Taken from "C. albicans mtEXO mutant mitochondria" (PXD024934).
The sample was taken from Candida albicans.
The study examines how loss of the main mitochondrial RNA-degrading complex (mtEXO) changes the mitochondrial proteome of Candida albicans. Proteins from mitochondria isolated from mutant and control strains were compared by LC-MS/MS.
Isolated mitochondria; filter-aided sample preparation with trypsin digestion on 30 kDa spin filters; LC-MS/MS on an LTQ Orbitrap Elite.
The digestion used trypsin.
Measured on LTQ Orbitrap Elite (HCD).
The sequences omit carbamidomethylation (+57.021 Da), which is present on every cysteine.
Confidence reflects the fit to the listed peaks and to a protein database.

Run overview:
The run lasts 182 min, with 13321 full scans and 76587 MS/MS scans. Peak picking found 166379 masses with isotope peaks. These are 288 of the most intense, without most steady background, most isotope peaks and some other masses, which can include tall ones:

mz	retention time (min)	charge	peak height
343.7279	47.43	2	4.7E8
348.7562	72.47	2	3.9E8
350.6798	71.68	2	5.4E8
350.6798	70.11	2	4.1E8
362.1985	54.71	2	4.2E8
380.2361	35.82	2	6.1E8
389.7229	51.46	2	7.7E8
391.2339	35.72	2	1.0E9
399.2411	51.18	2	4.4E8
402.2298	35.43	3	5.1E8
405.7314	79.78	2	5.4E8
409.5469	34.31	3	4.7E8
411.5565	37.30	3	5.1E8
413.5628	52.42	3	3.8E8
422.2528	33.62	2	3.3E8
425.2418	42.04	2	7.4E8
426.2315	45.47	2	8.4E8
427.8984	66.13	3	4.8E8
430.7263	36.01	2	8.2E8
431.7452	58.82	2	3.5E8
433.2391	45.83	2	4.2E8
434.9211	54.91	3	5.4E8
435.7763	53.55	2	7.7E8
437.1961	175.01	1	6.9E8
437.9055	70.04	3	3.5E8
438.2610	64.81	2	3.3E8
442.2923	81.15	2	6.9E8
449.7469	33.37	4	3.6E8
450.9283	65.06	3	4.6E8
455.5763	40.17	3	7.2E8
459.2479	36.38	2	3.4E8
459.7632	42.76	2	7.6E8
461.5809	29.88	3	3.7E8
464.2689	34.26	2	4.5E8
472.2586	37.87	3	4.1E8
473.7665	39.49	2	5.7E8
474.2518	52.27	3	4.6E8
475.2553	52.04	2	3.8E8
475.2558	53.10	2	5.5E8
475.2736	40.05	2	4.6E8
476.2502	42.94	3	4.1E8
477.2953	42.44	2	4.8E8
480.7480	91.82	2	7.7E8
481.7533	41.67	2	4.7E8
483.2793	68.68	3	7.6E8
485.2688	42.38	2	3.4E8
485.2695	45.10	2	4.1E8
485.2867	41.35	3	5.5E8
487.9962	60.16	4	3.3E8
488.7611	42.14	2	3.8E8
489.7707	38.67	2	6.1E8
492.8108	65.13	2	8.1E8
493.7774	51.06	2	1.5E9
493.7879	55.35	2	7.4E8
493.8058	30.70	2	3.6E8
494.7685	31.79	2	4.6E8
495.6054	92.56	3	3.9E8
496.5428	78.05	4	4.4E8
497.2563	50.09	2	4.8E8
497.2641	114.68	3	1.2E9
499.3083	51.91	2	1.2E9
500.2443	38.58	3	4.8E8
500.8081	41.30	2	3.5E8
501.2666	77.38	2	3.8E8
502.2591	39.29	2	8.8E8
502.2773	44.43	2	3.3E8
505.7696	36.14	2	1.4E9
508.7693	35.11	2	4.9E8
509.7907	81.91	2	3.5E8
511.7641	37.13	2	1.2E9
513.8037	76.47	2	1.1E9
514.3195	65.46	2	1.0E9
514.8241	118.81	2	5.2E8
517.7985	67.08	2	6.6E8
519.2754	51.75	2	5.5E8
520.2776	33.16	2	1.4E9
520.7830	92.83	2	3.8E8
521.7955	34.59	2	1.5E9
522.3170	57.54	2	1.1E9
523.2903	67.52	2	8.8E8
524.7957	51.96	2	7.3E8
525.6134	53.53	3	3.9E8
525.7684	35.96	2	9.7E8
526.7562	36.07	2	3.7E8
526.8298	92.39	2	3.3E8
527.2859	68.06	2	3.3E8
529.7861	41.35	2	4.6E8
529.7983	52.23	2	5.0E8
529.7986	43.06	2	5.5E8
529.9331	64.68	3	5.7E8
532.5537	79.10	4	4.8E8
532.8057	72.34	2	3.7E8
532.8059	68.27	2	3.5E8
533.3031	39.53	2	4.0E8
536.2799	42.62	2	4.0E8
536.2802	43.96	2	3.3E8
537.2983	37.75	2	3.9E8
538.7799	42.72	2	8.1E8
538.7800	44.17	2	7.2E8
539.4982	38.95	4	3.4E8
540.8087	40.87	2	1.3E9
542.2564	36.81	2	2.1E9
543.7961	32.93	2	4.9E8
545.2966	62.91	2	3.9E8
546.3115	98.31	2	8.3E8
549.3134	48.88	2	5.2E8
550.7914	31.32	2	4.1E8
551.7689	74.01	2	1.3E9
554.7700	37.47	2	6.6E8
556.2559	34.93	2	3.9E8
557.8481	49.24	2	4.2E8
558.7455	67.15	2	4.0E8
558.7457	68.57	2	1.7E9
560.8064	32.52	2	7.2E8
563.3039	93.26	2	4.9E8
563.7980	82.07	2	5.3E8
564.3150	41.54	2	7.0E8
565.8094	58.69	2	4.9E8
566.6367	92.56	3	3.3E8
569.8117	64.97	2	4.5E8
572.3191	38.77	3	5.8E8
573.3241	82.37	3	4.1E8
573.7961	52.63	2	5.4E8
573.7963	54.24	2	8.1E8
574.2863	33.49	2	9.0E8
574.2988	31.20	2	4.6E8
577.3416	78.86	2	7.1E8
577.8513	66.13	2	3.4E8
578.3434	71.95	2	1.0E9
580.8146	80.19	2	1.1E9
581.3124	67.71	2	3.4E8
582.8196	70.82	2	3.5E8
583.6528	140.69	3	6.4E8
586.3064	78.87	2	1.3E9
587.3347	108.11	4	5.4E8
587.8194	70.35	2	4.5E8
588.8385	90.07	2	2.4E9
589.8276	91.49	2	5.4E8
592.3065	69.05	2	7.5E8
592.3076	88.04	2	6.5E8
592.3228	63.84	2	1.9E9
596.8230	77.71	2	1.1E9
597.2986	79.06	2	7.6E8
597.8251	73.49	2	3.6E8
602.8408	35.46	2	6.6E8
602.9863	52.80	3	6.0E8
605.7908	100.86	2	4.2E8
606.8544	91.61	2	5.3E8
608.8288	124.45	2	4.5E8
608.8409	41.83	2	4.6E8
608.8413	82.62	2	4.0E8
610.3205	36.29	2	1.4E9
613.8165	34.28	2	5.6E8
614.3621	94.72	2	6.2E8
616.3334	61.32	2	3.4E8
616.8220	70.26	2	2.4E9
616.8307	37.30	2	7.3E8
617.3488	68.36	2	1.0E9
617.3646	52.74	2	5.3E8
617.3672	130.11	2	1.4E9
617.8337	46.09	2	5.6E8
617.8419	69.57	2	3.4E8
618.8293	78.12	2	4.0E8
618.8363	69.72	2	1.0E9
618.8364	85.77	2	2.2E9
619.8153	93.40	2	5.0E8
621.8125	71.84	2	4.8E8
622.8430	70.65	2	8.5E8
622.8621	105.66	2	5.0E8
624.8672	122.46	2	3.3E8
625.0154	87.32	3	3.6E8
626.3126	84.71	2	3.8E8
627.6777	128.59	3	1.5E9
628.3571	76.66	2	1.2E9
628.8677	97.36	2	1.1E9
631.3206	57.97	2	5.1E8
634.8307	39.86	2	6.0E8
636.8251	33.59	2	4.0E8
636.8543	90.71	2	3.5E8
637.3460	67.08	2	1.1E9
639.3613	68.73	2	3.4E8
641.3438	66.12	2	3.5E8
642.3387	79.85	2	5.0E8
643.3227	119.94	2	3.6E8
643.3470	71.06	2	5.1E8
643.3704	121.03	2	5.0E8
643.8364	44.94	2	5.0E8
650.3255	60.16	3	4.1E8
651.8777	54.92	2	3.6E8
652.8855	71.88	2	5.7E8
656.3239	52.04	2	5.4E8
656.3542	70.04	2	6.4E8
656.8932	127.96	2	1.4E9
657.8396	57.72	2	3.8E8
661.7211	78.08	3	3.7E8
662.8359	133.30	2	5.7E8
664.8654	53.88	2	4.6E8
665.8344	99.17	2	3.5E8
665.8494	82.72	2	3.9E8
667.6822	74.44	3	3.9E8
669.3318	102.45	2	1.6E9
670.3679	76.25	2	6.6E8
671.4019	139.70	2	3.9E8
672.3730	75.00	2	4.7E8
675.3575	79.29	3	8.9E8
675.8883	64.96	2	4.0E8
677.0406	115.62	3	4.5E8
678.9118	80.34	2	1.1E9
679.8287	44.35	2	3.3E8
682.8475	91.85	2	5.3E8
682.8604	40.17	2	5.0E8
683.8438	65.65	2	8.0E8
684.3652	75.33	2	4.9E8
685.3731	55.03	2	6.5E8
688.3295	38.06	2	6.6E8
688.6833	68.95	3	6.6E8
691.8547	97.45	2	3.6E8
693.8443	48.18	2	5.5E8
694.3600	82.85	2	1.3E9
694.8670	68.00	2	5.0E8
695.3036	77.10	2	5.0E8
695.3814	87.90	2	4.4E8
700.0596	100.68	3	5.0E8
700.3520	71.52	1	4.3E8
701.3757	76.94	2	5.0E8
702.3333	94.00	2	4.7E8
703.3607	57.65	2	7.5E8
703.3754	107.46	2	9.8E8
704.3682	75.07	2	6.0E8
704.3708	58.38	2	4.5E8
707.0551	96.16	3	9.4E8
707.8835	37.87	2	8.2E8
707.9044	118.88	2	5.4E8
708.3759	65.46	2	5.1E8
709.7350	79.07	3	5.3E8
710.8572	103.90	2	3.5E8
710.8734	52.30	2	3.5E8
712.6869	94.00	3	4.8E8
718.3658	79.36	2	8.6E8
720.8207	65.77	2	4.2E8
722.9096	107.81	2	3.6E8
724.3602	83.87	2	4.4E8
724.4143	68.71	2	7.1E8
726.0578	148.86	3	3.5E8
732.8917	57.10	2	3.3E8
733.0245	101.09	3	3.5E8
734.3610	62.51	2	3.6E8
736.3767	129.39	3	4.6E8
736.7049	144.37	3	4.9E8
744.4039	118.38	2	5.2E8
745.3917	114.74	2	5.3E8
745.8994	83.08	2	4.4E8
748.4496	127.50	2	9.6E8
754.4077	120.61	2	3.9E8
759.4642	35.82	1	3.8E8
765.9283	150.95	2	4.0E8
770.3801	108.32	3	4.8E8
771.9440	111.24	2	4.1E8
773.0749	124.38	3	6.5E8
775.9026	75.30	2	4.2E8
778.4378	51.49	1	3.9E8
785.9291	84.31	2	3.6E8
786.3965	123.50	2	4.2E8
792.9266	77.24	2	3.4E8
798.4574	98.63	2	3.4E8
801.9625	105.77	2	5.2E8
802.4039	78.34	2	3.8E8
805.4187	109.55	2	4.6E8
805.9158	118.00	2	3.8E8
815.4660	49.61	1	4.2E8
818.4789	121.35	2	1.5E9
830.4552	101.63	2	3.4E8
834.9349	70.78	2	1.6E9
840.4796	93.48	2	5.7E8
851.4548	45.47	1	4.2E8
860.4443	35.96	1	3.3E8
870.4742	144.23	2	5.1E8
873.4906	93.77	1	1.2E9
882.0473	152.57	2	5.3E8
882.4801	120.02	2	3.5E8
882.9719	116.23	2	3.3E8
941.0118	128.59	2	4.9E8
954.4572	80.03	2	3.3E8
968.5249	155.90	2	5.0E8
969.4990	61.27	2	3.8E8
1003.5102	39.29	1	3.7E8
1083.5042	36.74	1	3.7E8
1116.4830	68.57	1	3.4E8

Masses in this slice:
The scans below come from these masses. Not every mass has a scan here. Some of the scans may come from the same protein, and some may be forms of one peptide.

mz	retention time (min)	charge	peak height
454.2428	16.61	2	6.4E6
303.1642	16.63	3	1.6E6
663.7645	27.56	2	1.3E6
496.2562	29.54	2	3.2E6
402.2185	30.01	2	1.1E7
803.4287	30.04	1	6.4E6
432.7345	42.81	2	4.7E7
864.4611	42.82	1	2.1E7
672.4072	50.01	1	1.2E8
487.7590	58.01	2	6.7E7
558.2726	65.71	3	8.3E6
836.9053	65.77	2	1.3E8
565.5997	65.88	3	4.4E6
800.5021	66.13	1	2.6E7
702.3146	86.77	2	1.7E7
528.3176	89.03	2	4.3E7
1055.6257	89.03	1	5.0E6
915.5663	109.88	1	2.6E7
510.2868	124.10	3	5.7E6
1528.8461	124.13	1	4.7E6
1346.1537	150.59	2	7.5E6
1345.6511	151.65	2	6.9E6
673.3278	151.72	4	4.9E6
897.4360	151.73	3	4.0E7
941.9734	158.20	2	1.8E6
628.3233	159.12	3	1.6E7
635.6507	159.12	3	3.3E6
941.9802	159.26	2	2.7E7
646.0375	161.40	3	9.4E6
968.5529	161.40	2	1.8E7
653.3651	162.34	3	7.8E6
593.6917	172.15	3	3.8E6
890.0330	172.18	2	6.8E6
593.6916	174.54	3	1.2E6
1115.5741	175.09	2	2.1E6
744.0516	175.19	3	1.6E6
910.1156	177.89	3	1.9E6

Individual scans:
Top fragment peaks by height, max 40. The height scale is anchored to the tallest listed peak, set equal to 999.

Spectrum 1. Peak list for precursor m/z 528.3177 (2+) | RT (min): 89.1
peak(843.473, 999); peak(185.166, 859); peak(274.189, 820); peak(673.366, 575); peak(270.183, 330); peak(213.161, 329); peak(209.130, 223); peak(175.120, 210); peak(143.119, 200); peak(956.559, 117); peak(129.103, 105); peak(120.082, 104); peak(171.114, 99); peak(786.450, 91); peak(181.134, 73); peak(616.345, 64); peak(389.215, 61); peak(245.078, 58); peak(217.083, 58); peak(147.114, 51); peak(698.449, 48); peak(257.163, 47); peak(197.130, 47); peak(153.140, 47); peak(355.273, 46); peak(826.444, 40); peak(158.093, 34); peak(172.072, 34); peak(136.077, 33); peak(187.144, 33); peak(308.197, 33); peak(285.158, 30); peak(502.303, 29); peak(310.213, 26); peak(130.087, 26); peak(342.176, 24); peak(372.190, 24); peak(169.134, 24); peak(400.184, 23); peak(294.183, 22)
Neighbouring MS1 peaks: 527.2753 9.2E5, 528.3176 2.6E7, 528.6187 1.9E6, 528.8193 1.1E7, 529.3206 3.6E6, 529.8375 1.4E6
Likeliest peptide: VLGIGNIDVR (high)
From: 2,4-dienoyl-CoA reductase [(3E)-enoyl-CoA-producing] (CAALFM_C102270CA, A0A1D8PCP4)
Identified fragments:
LG-CO internal: 143.119
y1-NH3: 158.093
LG internal: 171.114
GN internal: 172.072
y1: 175.120
a2: 185.166
b2: 213.161
y2-NH3: 257.163
b3: 270.183
y2: 274.189
IGN internal: 285.158
y3-NH3: 372.190
y3: 389.215
GNID internal: 400.184
y4: 502.303
y5: 616.345
y6: 673.366
y7: 786.450
y8-NH3: 826.444
y8: 843.473
y9: 956.559

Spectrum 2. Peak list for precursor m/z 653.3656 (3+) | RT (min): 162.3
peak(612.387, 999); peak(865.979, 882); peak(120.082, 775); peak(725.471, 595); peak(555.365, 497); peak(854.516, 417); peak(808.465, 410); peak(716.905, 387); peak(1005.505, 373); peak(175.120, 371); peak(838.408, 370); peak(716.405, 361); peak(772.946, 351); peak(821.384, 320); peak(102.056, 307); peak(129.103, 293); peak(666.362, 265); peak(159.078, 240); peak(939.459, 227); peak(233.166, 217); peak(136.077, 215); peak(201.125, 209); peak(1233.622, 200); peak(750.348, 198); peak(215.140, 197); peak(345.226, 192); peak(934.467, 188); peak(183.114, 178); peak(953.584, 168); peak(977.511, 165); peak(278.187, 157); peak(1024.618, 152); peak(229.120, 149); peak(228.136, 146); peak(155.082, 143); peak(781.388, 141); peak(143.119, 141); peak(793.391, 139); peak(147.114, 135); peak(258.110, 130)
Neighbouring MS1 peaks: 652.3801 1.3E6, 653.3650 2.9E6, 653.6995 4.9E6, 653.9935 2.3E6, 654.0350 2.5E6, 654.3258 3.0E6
Likeliest peptide: none found

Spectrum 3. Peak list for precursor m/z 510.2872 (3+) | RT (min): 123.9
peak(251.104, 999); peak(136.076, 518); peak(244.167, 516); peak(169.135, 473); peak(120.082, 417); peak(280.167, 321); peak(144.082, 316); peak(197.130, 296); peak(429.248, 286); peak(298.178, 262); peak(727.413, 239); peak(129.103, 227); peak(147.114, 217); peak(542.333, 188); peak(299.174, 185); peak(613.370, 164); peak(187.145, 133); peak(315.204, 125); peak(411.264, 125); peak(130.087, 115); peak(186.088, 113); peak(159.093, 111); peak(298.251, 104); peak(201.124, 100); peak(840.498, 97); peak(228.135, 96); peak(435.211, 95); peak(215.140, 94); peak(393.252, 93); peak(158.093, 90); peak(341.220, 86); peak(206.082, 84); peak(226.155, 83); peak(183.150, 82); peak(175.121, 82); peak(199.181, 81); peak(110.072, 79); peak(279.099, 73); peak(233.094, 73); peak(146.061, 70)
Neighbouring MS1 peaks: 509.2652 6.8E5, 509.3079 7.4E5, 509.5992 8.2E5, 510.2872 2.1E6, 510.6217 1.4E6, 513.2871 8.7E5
Likeliest peptide: DYPVTLLNAINAPK (high)
From: 2,4-dienoyl-CoA reductase [(3E)-enoyl-CoA-producing] (CAALFM_C102270CA, A0A1D8PCP4)
Identified fragments:
y1-H2O: 129.103
y1-NH3: 130.087
immonium Y: 136.076
y1: 147.114
NA-CO internal: 158.093
PV-CO internal: 169.135
NA internal: 186.088
TL-CO internal: 187.145
PV internal: 197.130
VT internal: 201.124
TL internal: 215.140
y2-H2O: 226.155
LN internal: 228.135
y2: 244.167
a2: 251.104
b2: 279.099
y3-NH3: 298.178
LNA internal: 299.174
y3: 315.204
LLN internal: 341.220
PVTL internal: 411.264
y4: 429.248
y5: 542.333
y6: 613.370
y7: 727.413
y8: 840.498

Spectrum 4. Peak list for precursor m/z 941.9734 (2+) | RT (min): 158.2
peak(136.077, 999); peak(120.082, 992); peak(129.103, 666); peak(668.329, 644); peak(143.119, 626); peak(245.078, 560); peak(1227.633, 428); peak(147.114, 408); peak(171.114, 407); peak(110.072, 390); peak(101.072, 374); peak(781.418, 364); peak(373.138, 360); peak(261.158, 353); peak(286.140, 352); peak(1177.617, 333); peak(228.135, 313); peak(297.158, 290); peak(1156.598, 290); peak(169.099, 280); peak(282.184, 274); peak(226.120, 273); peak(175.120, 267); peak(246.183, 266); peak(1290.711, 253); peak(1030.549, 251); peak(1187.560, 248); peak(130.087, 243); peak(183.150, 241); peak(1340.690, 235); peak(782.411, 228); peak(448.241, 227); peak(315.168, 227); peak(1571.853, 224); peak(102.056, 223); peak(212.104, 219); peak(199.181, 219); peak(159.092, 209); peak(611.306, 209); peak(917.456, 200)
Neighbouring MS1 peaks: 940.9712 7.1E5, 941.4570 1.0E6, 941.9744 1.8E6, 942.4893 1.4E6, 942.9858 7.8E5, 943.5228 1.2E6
Likeliest peptide: GIDEQLADFIIGYSDVK (fairly high)
From: Mam33p (MAM33, A0A1D8PRG4)
Identified fragments:
immonium Q: 101.072
immonium E: 102.056
immonium F: 120.082
y1-H2O: 129.103
y1-NH3: 130.087
immonium Y: 136.077
a2: 143.119
y1: 147.114
b2: 171.114
DE internal: 245.078
y2: 246.183
b3: 286.140
DEQ internal: 373.138
y4: 448.241
y5: 611.306
y6: 668.329
y7: 781.418
y10: 1156.598
y11: 1227.633

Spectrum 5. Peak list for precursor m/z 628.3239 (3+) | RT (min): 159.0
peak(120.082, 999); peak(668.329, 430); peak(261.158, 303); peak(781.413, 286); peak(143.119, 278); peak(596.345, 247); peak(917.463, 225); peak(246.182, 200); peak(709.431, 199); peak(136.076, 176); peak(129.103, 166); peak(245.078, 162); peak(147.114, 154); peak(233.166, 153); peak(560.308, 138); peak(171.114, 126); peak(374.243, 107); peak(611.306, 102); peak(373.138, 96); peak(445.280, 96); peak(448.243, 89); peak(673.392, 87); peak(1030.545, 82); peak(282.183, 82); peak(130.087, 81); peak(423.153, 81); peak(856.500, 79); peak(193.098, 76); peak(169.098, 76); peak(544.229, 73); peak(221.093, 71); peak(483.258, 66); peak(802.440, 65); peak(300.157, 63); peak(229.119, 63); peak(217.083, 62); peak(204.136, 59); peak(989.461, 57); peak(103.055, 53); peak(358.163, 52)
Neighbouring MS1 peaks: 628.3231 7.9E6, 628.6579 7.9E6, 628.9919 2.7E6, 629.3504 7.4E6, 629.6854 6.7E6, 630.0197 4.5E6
Same neutral mass as scan 4, in a different charge state. Recurring here: scan 4's b2, y1, y2, y4, y5, y6 and y7.
Likeliest peptide: GIDEQLADFIIGYSDVK (high)
From: Mam33p (MAM33, A0A1D8PRG4)
Identified fragments:
immonium F: 120.082
y1-H2O: 129.103
y1-NH3: 130.087
immonium Y: 136.076
a2: 143.119
y1: 147.114
b2: 171.114
GY-CO internal: 193.098
DE-CO internal: 217.083
GY internal: 221.093
ID internal: 229.119
DE internal: 245.078
y2: 246.182
LAD internal: 300.157
IDE internal: 358.163
DEQ internal: 373.138
FII internal: 374.243
GYSD internal: 423.153
y4: 448.243
y5: 611.306
y6: 668.329
y7: 781.413
b9: 989.461

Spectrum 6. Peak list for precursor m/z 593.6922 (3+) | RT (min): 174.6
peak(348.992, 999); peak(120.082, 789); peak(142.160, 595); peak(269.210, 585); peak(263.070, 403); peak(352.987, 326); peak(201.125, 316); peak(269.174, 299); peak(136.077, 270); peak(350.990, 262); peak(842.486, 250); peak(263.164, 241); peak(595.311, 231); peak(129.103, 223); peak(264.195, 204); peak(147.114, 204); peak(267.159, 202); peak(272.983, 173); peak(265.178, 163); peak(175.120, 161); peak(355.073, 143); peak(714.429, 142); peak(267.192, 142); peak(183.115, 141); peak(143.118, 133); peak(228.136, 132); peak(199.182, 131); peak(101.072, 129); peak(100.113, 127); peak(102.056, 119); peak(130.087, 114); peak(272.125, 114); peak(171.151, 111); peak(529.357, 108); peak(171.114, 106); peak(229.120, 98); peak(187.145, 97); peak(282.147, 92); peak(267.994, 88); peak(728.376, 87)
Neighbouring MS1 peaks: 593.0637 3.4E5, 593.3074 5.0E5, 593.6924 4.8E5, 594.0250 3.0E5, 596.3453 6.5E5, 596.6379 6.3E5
Likeliest peptide: VQAEALVLLGANAAIIGR (fairly high)
From: 2,4-dienoyl-CoA reductase [(3E)-enoyl-CoA-producing] (CAALFM_C102270CA, A0A1D8PCP4)
Identified fragments:
immonium Q: 101.072
immonium E: 102.056
y1: 175.120
b2: 228.136
y5++: 265.178
b3-NH3: 282.147
b6-NH3: 595.311
y7: 714.429
y9: 842.486

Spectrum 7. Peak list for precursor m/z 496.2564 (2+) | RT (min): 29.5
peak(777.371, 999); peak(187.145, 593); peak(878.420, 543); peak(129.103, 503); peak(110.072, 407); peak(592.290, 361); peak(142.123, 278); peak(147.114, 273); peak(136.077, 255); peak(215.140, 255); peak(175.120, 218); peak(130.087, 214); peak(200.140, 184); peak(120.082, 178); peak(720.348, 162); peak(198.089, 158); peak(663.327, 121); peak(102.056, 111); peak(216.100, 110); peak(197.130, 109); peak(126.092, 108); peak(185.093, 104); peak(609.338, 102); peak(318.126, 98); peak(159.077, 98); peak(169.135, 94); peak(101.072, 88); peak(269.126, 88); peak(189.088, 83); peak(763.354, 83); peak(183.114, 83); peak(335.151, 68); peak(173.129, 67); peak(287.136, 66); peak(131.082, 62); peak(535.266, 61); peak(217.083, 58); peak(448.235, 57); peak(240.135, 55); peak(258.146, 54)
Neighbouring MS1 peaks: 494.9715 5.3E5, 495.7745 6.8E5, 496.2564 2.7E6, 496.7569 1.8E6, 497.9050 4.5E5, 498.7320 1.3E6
Likeliest peptide: ITGGAGSICR (high)
From: 2,4-dienoyl-CoA reductase [(3E)-enoyl-CoA-producing] (CAALFM_C102270CA, A0A1D8PCP4)
Identified fragments:
TG-CO internal: 131.082
TG internal: 159.077
y1: 175.120
a2: 187.145
b2-H2O: 197.130
TGG-H2O internal: 198.089
b2: 215.140
TGG internal: 216.100
GSI-H2O internal: 240.135
GSI internal: 258.146
TGGA internal: 287.136
y2-NH3: 318.126
y2: 335.151
y3: 448.235
y4: 535.266
y5: 592.290
y6: 663.327
y7: 720.348
y8: 777.371
y9: 878.420

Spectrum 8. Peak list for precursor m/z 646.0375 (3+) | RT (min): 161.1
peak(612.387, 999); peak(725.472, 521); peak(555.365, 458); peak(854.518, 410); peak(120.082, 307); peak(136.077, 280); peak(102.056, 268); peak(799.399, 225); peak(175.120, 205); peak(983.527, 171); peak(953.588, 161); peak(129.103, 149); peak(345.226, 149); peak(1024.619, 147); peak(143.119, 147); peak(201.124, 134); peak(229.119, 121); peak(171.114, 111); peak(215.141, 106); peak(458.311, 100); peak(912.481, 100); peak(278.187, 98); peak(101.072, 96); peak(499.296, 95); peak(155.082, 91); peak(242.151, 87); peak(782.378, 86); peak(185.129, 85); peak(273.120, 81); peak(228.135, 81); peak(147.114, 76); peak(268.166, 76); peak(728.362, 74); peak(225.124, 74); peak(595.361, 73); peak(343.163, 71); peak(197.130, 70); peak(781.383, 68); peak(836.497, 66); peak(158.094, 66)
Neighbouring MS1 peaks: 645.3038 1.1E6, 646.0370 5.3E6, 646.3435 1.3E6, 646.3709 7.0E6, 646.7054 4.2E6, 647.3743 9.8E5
Likeliest peptide: AGVDALSNALAVELGPLGIR (high)
From: 2,4-dienoyl-CoA reductase [(3E)-enoyl-CoA-producing] (CAALFM_C102270CA, A0A1D8PCP4)
Identified fragments:
a2: 101.072
immonium E: 102.056
AV-CO internal: 143.119
GP internal: 155.082
y1-NH3: 158.094
AV internal: 171.114
y1: 175.120
AL internal: 185.129
LS internal: 201.124
b3: 228.135
VE internal: 229.119
LGP internal: 268.166
SNA internal: 273.120
y5++: 278.187
b4: 343.163
y3: 345.226
y4: 458.311
y5: 555.365
y6-NH3: 595.361
y6: 612.387
y7: 725.472
b8: 728.362
b9-H2O: 781.383
b9-NH3: 782.378
b9: 799.399
y8-H2O: 836.497
y8: 854.518
b10: 912.481
y9: 953.588
b11: 983.527
y10: 1024.619

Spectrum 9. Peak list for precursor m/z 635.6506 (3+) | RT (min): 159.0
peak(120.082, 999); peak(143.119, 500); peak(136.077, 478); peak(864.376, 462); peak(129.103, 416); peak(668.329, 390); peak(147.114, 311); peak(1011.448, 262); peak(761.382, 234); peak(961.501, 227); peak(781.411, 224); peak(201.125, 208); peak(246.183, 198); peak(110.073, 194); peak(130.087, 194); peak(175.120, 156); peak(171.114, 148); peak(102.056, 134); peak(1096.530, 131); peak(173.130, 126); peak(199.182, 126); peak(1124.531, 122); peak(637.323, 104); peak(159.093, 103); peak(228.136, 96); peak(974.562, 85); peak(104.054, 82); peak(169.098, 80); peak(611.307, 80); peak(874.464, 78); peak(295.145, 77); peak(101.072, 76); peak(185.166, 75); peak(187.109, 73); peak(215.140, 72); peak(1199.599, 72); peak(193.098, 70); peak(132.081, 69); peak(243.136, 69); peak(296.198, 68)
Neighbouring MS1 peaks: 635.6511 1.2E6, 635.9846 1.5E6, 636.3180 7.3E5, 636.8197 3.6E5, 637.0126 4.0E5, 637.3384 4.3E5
Relative to scan 5, this peptide measures about 21.98 Da heavier. The peaks in common include scan 5's b2, y1, y2, y5, y6 and y7. Moved by the same mass: that scan's b9 to 1011.448.
Likeliest peptide: GIDEQLADFIIGYSDVK with a sodium ion in place of a proton (+21.982 Da) (unlocalised) (fairly high)
From: Mam33p (MAM33, A0A1D8PRG4)
Identified fragments:
immonium Q: 101.072
immonium F: 120.082
y1-H2O: 129.103
y1-NH3: 130.087
immonium Y: 136.077
a2: 143.119
y1: 147.114
b2: 171.114
y2: 246.183
y5: 611.307
y6: 668.329
y7: 781.411
b8: 864.376
b9: 1011.448
a10: 1096.530
b10: 1124.531

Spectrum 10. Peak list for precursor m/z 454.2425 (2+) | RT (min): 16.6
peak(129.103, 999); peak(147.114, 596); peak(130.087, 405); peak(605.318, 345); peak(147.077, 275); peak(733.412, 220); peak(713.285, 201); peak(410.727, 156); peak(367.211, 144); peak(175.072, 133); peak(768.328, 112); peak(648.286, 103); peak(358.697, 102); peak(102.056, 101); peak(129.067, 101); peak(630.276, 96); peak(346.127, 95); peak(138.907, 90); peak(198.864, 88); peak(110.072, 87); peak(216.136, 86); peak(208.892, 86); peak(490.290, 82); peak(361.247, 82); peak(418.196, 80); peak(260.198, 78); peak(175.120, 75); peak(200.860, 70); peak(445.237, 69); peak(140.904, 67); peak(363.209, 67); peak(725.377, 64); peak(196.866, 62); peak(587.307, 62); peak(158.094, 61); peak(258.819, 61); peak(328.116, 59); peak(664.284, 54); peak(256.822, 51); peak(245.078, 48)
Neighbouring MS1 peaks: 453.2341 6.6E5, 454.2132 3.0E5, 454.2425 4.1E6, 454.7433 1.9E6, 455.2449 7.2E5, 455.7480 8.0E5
Likeliest peptide: SSKDETIK (high)
From: 2,4-dienoyl-CoA reductase [(3E)-enoyl-CoA-producing] (CAALFM_C102270CA, A0A1D8PCP4)
Identified fragments:
immonium E: 102.056
y1-H2O: 129.103
y1-NH3: 130.087
a2: 147.077
y1: 147.114
b2: 175.072
SK internal: 216.136
DE internal: 245.078
y2: 260.198
DET-H2O internal: 328.116
DET internal: 346.127
y6-NH3++: 358.697
y3: 361.247
y6++: 367.211
y7++: 410.727
b4: 418.196
prec-H2O++: 445.237
y4: 490.290
y5-H2O: 587.307
y5: 605.318
b6-H2O: 630.276
b6: 648.286
y6: 733.412

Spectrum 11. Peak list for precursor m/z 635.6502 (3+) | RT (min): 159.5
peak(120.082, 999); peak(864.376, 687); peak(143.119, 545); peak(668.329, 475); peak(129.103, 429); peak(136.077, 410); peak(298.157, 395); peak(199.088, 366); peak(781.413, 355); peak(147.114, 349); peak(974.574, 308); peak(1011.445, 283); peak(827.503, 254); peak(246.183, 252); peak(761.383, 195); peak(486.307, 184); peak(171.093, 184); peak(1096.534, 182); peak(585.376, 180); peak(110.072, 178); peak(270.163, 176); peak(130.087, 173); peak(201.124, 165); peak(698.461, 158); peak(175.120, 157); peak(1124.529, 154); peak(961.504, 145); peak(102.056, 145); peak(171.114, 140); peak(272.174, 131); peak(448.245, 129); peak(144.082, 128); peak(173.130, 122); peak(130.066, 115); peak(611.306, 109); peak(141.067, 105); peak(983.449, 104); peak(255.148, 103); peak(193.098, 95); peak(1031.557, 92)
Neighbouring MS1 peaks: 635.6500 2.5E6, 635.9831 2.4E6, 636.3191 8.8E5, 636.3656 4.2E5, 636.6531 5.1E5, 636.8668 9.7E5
The same precursor as scan 9. A modification may sit on another residue here, which would move the fragments between the two sites. Shared peaks include that scan's b8, b9, b10, y1, y2, y5, y6 and y7.
Likeliest peptide: GIDEQLADFIIGYSDVK with a sodium ion in place of a proton (+21.982 Da) (unlocalised) (fairly high)
From: Mam33p (MAM33, A0A1D8PRG4)
Identified fragments:
immonium E: 102.056
immonium F: 120.082
y1-H2O: 129.103
y1-NH3: 130.087
immonium Y: 136.077
a2: 143.119
y1: 147.114
b2: 171.114
y2: 246.183
y4: 448.245
y5: 611.306
y6: 668.329
y7: 781.413
b8: 864.376
a9: 983.449
b9: 1011.445
a10: 1096.534
b10: 1124.529

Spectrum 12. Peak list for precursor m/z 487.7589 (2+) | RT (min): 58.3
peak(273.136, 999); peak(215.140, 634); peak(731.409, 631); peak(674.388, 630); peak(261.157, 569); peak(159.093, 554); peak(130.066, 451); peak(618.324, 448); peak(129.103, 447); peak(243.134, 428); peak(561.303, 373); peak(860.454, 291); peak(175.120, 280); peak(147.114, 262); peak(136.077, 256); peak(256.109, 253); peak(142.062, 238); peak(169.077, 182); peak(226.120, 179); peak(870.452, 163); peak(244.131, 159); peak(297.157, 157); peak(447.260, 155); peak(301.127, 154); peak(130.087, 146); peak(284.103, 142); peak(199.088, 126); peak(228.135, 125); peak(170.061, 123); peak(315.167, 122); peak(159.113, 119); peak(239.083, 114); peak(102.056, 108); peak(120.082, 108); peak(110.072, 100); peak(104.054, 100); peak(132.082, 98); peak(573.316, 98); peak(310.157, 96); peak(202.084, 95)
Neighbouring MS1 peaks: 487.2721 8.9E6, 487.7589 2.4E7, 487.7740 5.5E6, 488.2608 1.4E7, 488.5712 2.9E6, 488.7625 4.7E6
Likeliest peptide: NWLNSVNK (high)
From: Mam33p (MAM33, A0A1D8PRG4)
Identified fragments:
y1-H2O: 129.103
y1-NH3: 130.087
y1: 147.114
immonium W: 159.093
NS internal: 202.084
LN internal: 228.135
y2-NH3: 244.131
y2: 261.157
a2: 273.136
b2-NH3: 284.103
LNS-H2O internal: 297.157
LNS internal: 315.167
y4: 447.260
y5: 561.303
y6: 674.388

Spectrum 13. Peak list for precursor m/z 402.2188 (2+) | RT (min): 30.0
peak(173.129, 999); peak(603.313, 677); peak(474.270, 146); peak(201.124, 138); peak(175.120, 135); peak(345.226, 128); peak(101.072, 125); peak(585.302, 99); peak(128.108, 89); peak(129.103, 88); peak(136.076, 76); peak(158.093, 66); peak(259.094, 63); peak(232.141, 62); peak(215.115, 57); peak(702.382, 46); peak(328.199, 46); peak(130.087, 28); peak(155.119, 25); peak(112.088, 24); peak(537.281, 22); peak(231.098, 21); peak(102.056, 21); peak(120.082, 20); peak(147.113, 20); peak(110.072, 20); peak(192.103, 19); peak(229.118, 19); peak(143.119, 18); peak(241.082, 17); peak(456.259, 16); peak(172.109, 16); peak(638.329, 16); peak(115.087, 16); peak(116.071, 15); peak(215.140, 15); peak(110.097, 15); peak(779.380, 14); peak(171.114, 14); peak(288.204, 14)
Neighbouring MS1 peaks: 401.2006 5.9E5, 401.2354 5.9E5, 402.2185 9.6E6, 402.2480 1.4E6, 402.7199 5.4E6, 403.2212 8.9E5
Likeliest peptide: TVEELGR (high)
From: 2,4-dienoyl-CoA reductase [(3E)-enoyl-CoA-producing] (CAALFM_C102270CA, A0A1D8PCP4)
Identified fragments:
immonium E: 102.056
immonium R-NH3: 112.088
LG-CO internal: 143.119
y1-NH3: 158.093
LG internal: 171.114
a2: 173.129
y1: 175.120
b2: 201.124
y2-NH3: 215.115
VE internal: 229.118
EE-CO internal: 231.098
y2: 232.141
EE-H2O internal: 241.082
EE internal: 259.094
y3-NH3: 328.199
y3: 345.226
y4-H2O: 456.259
y4: 474.270
y5-H2O: 585.302
y5: 603.313
y6: 702.382

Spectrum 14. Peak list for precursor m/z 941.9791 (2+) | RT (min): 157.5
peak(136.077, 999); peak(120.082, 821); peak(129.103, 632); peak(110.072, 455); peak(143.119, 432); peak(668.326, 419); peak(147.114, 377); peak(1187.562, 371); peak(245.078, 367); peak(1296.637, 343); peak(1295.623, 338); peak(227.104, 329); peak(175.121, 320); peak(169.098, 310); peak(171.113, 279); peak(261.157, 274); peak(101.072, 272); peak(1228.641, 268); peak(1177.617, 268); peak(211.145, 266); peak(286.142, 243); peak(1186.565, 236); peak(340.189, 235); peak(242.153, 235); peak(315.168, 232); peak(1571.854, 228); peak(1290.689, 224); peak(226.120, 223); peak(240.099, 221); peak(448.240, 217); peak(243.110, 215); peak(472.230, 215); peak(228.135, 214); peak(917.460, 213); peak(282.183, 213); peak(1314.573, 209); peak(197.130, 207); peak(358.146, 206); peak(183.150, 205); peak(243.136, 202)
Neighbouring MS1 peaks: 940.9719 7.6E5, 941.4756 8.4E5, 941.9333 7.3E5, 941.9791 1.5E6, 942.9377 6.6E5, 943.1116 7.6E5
The same neutral mass as scan 5, at another charge. Shared peaks include that scan's b2, y1, y4 and y6.
Likeliest peptide: GIDEQLADFIIGYSDVK (fairly high)
From: Mam33p (MAM33, A0A1D8PRG4)
Identified fragments:
immonium Q: 101.072
immonium F: 120.082
y1-H2O: 129.103
immonium Y: 136.077
a2: 143.119
y1: 147.114
b2: 171.113
b3: 286.142
y4: 448.240
y6: 668.326

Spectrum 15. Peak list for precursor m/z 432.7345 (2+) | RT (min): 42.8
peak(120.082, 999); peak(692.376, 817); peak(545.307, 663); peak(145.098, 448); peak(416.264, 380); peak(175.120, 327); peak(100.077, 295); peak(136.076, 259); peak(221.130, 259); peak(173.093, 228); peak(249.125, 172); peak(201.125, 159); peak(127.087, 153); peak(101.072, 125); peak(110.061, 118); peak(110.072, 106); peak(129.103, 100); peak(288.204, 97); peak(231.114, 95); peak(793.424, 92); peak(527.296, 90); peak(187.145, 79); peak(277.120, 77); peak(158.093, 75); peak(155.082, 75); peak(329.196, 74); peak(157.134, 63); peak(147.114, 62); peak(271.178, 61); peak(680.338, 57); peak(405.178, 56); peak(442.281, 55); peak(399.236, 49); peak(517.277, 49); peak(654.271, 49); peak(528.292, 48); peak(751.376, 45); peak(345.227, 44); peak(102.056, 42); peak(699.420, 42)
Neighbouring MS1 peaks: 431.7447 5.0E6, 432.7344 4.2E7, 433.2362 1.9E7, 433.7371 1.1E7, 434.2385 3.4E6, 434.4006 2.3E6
Likeliest peptide: ATFEQLR (high)
From: 2,4-dienoyl-CoA reductase [(3E)-enoyl-CoA-producing] (CAALFM_C102270CA, A0A1D8PCP4)
Identified fragments:
immonium Q: 101.072
immonium E: 102.056
immonium F: 120.082
a2: 145.098
b2-H2O: 155.082
y1-NH3: 158.093
b2: 173.093
y1: 175.120
TF-CO internal: 221.130
TF-H2O internal: 231.114
TF internal: 249.125
y2-NH3: 271.178
FE internal: 277.120
y2: 288.204
y3-NH3: 399.236
FEQ internal: 405.178
y3: 416.264
y4-H2O: 527.296
y4: 545.307
y5: 692.376
y6: 793.424

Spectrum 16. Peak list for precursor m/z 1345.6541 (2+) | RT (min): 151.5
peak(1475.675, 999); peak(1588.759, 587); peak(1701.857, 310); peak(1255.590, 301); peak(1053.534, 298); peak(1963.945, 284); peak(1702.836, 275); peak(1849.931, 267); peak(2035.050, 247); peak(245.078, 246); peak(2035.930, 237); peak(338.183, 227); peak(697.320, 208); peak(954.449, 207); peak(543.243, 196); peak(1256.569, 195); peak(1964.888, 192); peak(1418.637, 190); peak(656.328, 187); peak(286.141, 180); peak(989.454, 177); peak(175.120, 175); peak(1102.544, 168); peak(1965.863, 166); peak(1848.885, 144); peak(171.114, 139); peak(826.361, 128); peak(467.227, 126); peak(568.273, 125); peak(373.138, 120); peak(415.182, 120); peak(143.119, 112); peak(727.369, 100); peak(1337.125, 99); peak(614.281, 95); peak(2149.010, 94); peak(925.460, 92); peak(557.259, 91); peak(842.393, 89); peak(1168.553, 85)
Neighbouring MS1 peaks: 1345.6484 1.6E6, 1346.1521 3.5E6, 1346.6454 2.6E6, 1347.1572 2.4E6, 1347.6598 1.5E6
Relative to scan 5, this peptide measures about 807.34 Da heavier. Recurring here: scan 5's b2 and b9. Moved by the same mass: scan 5's y1 to 954.449 (y7 here), y2 to 1053.534 (y8 here), y4 to 1255.590 (y10 here), y5 to 1418.637 (y11 here), y6 to 1475.675 (y12 here).
Likeliest peptide: GIDEQLADFIIGYSDVKEETEYR (high)
From: Mam33p (MAM33, A0A1D8PRG4)
Identified fragments:
a2: 143.119
b2: 171.114
y1: 175.120
DE internal: 245.078
b3: 286.141
y2: 338.183
DEQ internal: 373.138
b4: 415.182
y3: 467.227
b5: 543.243
y4: 568.273
b6: 656.328
y5: 697.320
b7: 727.369
y6: 826.361
b8: 842.393
y7: 954.449
b9: 989.454
y8: 1053.534
b10: 1102.544
y9: 1168.553
y10: 1255.590
prec-NH3++: 1337.125
y11: 1418.637
y12: 1475.675
y13: 1588.759
y14: 1701.857
y15: 1848.885
y16: 1963.945

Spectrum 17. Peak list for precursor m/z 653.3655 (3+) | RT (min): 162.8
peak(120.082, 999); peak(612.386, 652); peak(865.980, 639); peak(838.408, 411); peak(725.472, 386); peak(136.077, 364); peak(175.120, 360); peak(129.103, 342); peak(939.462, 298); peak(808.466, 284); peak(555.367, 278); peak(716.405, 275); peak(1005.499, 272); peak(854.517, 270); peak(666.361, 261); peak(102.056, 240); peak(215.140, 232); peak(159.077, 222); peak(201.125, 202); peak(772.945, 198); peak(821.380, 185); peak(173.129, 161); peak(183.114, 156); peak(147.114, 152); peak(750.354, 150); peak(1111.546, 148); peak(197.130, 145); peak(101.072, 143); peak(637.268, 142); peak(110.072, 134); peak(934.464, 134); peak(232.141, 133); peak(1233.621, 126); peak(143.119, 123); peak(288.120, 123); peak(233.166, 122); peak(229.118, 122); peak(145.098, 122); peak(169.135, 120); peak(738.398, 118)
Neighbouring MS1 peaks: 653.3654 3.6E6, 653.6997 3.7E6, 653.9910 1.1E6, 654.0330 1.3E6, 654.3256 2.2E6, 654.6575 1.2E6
Likeliest peptide: unknown

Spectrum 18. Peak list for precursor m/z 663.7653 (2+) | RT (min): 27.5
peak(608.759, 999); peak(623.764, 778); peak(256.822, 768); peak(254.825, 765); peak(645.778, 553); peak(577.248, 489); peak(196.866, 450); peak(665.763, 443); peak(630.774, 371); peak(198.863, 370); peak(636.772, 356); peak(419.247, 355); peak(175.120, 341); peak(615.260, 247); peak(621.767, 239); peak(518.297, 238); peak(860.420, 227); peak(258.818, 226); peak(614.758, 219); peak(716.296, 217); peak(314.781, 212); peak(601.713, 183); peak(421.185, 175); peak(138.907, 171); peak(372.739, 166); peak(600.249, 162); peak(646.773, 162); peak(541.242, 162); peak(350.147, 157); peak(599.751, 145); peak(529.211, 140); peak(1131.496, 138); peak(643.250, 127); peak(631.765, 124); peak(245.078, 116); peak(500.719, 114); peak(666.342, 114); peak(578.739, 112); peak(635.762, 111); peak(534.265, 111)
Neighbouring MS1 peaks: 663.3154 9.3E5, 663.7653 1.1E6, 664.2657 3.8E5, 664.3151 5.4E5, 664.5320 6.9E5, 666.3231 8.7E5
Likeliest peptide: not identified

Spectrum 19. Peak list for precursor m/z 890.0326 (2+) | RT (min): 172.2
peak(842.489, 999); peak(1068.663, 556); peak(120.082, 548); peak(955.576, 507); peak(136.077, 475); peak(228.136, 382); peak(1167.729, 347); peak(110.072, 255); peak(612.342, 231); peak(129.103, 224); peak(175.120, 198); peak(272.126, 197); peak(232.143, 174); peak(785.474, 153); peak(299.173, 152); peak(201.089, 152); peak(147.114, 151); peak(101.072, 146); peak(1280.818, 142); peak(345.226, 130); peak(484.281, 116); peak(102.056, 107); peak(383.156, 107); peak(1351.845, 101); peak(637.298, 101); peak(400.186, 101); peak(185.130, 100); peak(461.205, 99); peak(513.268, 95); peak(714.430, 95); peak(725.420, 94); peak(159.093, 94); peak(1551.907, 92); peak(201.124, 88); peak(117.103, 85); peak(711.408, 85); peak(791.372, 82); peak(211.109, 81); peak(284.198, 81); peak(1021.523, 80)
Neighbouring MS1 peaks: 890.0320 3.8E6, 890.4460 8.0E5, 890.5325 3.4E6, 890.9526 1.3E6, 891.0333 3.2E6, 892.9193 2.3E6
The same neutral mass as scan 6, at another charge, but 2 min earlier. Shared peaks include scan 6's b2, y1, y7 and y9.
Likeliest peptide: VQAEALVLLGANAAIIGR (high)
From: 2,4-dienoyl-CoA reductase [(3E)-enoyl-CoA-producing] (CAALFM_C102270CA, A0A1D8PCP4)
Identified fragments:
immonium Q: 101.072
immonium E: 102.056
y1: 175.120
AL internal: 185.130
AE internal: 201.089
b2-NH3: 211.109
b2: 228.136
y2: 232.143
AEA internal: 272.126
ALV internal: 284.198
b3: 299.173
y3: 345.226
QAEA internal: 400.186
b6: 612.342
b7: 711.408
y7: 714.430
y8: 785.474
y9: 842.489
y10: 955.576
y11: 1068.663
y12: 1167.729
y13: 1280.818
y14: 1351.845

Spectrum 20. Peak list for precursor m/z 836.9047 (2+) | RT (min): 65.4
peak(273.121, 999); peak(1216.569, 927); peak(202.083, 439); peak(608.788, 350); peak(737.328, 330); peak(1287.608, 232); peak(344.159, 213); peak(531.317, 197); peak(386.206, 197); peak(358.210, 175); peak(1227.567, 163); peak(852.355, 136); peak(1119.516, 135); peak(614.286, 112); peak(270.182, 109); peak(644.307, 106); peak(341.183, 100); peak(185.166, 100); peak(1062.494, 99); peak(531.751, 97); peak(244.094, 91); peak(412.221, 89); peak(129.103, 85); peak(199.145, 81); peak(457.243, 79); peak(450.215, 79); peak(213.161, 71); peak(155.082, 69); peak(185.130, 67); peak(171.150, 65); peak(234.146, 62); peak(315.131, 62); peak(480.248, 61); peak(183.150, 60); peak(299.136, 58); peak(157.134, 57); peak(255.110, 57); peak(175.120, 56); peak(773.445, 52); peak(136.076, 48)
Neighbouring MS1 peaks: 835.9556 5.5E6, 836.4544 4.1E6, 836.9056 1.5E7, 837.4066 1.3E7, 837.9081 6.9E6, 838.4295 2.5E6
Likeliest peptide: SNAIAPGPIDGTEGMSR (high)
From: 2,4-dienoyl-CoA reductase [(3E)-enoyl-CoA-producing] (CAALFM_C102270CA, A0A1D8PCP4)
Identified fragments:
PG internal: 155.082
AI-CO internal: 157.134
y1: 175.120
AI internal: 185.130
b2: 202.083
b3-H2O: 255.110
b3: 273.121
a4: 358.210
b4: 386.206
y4: 450.215
b5: 457.243
PGPID internal: 480.248
y10++: 531.751
y12++: 608.788
y13++: 644.307
y7: 737.328
y8: 852.355
y10: 1062.494
y11: 1119.516
y12: 1216.569
y13: 1287.608

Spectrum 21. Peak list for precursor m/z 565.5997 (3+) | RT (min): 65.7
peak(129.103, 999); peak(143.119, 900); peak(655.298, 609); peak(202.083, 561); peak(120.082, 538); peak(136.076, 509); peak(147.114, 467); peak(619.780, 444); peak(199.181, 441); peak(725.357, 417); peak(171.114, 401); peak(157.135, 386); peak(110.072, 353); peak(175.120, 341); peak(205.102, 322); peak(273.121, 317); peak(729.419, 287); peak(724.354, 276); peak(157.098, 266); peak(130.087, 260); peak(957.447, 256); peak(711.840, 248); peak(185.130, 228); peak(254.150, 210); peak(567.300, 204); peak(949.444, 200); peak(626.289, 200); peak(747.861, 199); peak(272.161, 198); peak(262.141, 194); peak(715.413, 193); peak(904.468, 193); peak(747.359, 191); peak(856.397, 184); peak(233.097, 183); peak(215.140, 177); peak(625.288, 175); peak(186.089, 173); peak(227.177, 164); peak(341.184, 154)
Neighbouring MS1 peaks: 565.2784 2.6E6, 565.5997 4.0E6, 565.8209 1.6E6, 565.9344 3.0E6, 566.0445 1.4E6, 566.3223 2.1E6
Likeliest peptide: SNAIAPGPIDGTEGMSR + a sodium ion in place of a proton (+21.982 Da) (site open) (low)
From: 2,4-dienoyl-CoA reductase [(3E)-enoyl-CoA-producing] (CAALFM_C102270CA, A0A1D8PCP4), if the peptide is right
Identified fragments:
y1: 175.120
b2: 202.083
b3: 273.121
y12++: 619.780
y13++: 655.298
y14++: 711.840
y15++: 747.359
y15++ 13C: 747.861

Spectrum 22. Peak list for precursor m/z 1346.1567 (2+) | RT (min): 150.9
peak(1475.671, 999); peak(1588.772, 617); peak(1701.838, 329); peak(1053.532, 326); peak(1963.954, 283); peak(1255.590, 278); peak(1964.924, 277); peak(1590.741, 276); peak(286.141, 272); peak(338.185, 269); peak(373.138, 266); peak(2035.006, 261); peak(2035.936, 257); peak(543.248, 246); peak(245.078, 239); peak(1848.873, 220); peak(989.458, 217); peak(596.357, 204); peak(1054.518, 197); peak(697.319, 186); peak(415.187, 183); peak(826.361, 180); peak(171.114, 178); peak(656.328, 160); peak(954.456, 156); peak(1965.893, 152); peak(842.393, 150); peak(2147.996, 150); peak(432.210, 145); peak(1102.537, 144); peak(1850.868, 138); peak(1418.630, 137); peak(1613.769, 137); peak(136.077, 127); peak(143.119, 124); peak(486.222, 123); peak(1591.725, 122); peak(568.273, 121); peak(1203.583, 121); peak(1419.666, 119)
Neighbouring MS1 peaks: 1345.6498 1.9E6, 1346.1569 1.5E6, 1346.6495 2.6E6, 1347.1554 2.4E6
Likeliest peptide: GIDEQLADFIIGYSDVKEETEYR at M+1 (high)
From: Mam33p (MAM33, A0A1D8PRG4)
Identified fragments:
immonium Y: 136.077
a2: 143.119
b2: 171.114
DE internal: 245.078
b3: 286.141
y2: 338.185
DEQ internal: 373.138
b4: 415.187
IDEQ internal: 486.222
b5: 543.248
y4: 568.273
b6: 656.328
y5: 697.319
y6: 826.361
b8: 842.393
y7: 954.456
b9: 989.458
y8: 1053.532
b10: 1102.537
y10: 1255.590
y11: 1418.630
y12: 1475.671
y13: 1588.772
y14: 1701.838
y15: 1848.873
y16: 1963.954
y17: 2035.006

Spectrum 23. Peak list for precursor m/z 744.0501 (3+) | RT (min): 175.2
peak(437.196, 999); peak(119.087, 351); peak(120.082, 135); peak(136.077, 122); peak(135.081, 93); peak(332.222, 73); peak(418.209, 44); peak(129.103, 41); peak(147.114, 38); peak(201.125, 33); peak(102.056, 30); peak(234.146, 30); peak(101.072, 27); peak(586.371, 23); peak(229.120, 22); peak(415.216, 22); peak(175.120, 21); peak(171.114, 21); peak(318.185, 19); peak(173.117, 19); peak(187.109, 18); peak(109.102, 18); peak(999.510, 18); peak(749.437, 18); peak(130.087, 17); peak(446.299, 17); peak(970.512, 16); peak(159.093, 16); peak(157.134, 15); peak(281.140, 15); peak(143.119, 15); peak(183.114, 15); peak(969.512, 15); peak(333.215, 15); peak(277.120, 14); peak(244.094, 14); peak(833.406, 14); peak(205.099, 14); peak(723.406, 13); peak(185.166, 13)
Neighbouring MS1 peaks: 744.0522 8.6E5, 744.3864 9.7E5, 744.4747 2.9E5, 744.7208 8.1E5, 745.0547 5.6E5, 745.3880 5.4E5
Likeliest peptide: FGLLDESLQVEFENYLVSK (fairly high)
From: Mam33p (MAM33, A0A1D8PRG4)
Identified fragments:
immonium Q: 101.072
immonium E: 102.056
immonium F: 120.082
y1-H2O: 129.103
y1-NH3: 130.087
immonium Y: 136.077
y1: 147.114
b2: 205.099
y2: 234.146
b3: 318.185
y3: 333.215
y7-NH3++: 418.209
y4: 446.299
y6: 723.406
y8: 999.510

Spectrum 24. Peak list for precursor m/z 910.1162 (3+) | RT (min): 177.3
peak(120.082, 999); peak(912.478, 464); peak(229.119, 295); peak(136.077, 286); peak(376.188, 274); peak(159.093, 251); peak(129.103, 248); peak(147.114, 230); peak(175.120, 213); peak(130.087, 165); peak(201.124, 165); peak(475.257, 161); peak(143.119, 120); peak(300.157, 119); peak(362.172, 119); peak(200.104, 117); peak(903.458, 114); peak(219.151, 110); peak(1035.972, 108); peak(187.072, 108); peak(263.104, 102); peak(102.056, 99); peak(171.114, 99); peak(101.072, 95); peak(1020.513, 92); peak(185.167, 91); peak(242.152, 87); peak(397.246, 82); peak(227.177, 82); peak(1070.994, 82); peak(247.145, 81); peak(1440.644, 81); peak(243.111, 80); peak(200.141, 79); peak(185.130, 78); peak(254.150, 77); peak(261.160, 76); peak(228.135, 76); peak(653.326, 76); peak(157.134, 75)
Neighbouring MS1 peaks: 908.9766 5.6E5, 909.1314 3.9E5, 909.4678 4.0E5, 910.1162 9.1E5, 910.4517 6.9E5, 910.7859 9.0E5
Likeliest peptide: IDFVIAGAAGNFLCDFNHLSSNAFK (fairly high)
From: 2,4-dienoyl-CoA reductase [(3E)-enoyl-CoA-producing] (CAALFM_C102270CA, A0A1D8PCP4)
Identified fragments:
immonium F: 120.082
y1-H2O: 129.103
y1-NH3: 130.087
y1: 147.114
IA-CO internal: 157.134
IA internal: 185.130
AGA internal: 200.104
a2: 201.124
FV-CO internal: 219.151
b2: 229.119
IAG internal: 242.152
AGN internal: 243.111
FV internal: 247.145
FL internal: 261.160
DF internal: 263.104
DFV internal: 362.172
b3: 376.188
b4: 475.257
y6: 653.326
y20++: 1070.994

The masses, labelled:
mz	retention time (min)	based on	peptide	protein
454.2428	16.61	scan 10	SSKDETIK	2,4-dienoyl-CoA reductase [(3E)-enoyl-CoA-producing] (A0A1D8PCP4)
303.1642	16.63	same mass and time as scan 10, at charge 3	SSKDETIK	2,4-dienoyl-CoA reductase [(3E)-enoyl-CoA-producing] (A0A1D8PCP4)
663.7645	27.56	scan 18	unassigned	-
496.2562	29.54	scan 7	ITGGAGSICR	2,4-dienoyl-CoA reductase [(3E)-enoyl-CoA-producing] (A0A1D8PCP4)
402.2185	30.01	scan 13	TVEELGR	2,4-dienoyl-CoA reductase [(3E)-enoyl-CoA-producing] (A0A1D8PCP4)
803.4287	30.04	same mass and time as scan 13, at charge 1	TVEELGR	2,4-dienoyl-CoA reductase [(3E)-enoyl-CoA-producing] (A0A1D8PCP4)
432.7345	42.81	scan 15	ATFEQLR	2,4-dienoyl-CoA reductase [(3E)-enoyl-CoA-producing] (A0A1D8PCP4)
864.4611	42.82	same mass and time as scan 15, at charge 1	ATFEQLR	2,4-dienoyl-CoA reductase [(3E)-enoyl-CoA-producing] (A0A1D8PCP4)
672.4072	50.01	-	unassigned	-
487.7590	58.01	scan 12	NWLNSVNK	MAM33
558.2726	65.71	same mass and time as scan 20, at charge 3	SNAIAPGPIDGTEGMSR	2,4-dienoyl-CoA reductase [(3E)-enoyl-CoA-producing] (A0A1D8PCP4)
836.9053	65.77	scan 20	SNAIAPGPIDGTEGMSR	2,4-dienoyl-CoA reductase [(3E)-enoyl-CoA-producing] (A0A1D8PCP4)
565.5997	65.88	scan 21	SNAIAPGPIDGTEGMSR plus a sodium ion in place of a proton (+21.982 Da), site not determined (only a guess)	2,4-dienoyl-CoA reductase [(3E)-enoyl-CoA-producing] (A0A1D8PCP4), if the peptide is right
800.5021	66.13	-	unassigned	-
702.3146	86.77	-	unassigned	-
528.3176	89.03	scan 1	VLGIGNIDVR	2,4-dienoyl-CoA reductase [(3E)-enoyl-CoA-producing] (A0A1D8PCP4)
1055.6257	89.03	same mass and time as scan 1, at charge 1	VLGIGNIDVR	2,4-dienoyl-CoA reductase [(3E)-enoyl-CoA-producing] (A0A1D8PCP4)
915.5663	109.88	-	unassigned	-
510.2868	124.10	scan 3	DYPVTLLNAINAPK	2,4-dienoyl-CoA reductase [(3E)-enoyl-CoA-producing] (A0A1D8PCP4)
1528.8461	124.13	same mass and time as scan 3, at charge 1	DYPVTLLNAINAPK	2,4-dienoyl-CoA reductase [(3E)-enoyl-CoA-producing] (A0A1D8PCP4)
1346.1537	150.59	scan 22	GIDEQLADFIIGYSDVKEETEYR at M+1	MAM33
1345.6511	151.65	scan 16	GIDEQLADFIIGYSDVKEETEYR	MAM33
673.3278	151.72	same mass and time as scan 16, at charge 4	GIDEQLADFIIGYSDVKEETEYR	MAM33
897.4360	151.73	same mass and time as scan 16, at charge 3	GIDEQLADFIIGYSDVKEETEYR	MAM33
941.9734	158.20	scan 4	GIDEQLADFIIGYSDVK	MAM33
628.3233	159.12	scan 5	GIDEQLADFIIGYSDVK	MAM33
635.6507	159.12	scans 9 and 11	GIDEQLADFIIGYSDVK, carrying a sodium ion in place of a proton (+21.982 Da) at an undetermined site	MAM33
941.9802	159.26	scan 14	GIDEQLADFIIGYSDVK	MAM33
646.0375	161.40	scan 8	AGVDALSNALAVELGPLGIR	2,4-dienoyl-CoA reductase [(3E)-enoyl-CoA-producing] (A0A1D8PCP4)
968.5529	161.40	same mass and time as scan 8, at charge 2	AGVDALSNALAVELGPLGIR	2,4-dienoyl-CoA reductase [(3E)-enoyl-CoA-producing] (A0A1D8PCP4)
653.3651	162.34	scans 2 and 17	unassigned	-
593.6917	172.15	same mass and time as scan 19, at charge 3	VQAEALVLLGANAAIIGR	2,4-dienoyl-CoA reductase [(3E)-enoyl-CoA-producing] (A0A1D8PCP4)
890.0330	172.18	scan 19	VQAEALVLLGANAAIIGR	2,4-dienoyl-CoA reductase [(3E)-enoyl-CoA-producing] (A0A1D8PCP4)
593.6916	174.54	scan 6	VQAEALVLLGANAAIIGR	2,4-dienoyl-CoA reductase [(3E)-enoyl-CoA-producing] (A0A1D8PCP4)
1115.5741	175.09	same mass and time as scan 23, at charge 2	FGLLDESLQVEFENYLVSK	MAM33
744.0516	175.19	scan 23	FGLLDESLQVEFENYLVSK	MAM33
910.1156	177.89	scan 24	IDFVIAGAAGNFLCDFNHLSSNAFK	2,4-dienoyl-CoA reductase [(3E)-enoyl-CoA-producing] (A0A1D8PCP4)

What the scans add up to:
- Scans 1, 3, 6, 7, 8, 10, 13, 15, 19, 20 and 24: 10 peptides of 2,4-dienoyl-CoA reductase [(3E)-enoyl-CoA-producing] (CAALFM_C102270CA, A0A1D8PCP4). These scans cover residues 27-54, 75-84, 96-127, 143-149, 178-214, 218-225 and 275-288 of its 292 residues. Scan 21 may belong here too.
- Scans 4, 5, 9, 11, 12, 14, 16, 22 and 23: 4 peptides of Mam33p (MAM33, A0A1D8PRG4). These scans cover residues 212-261 of its 264 residues.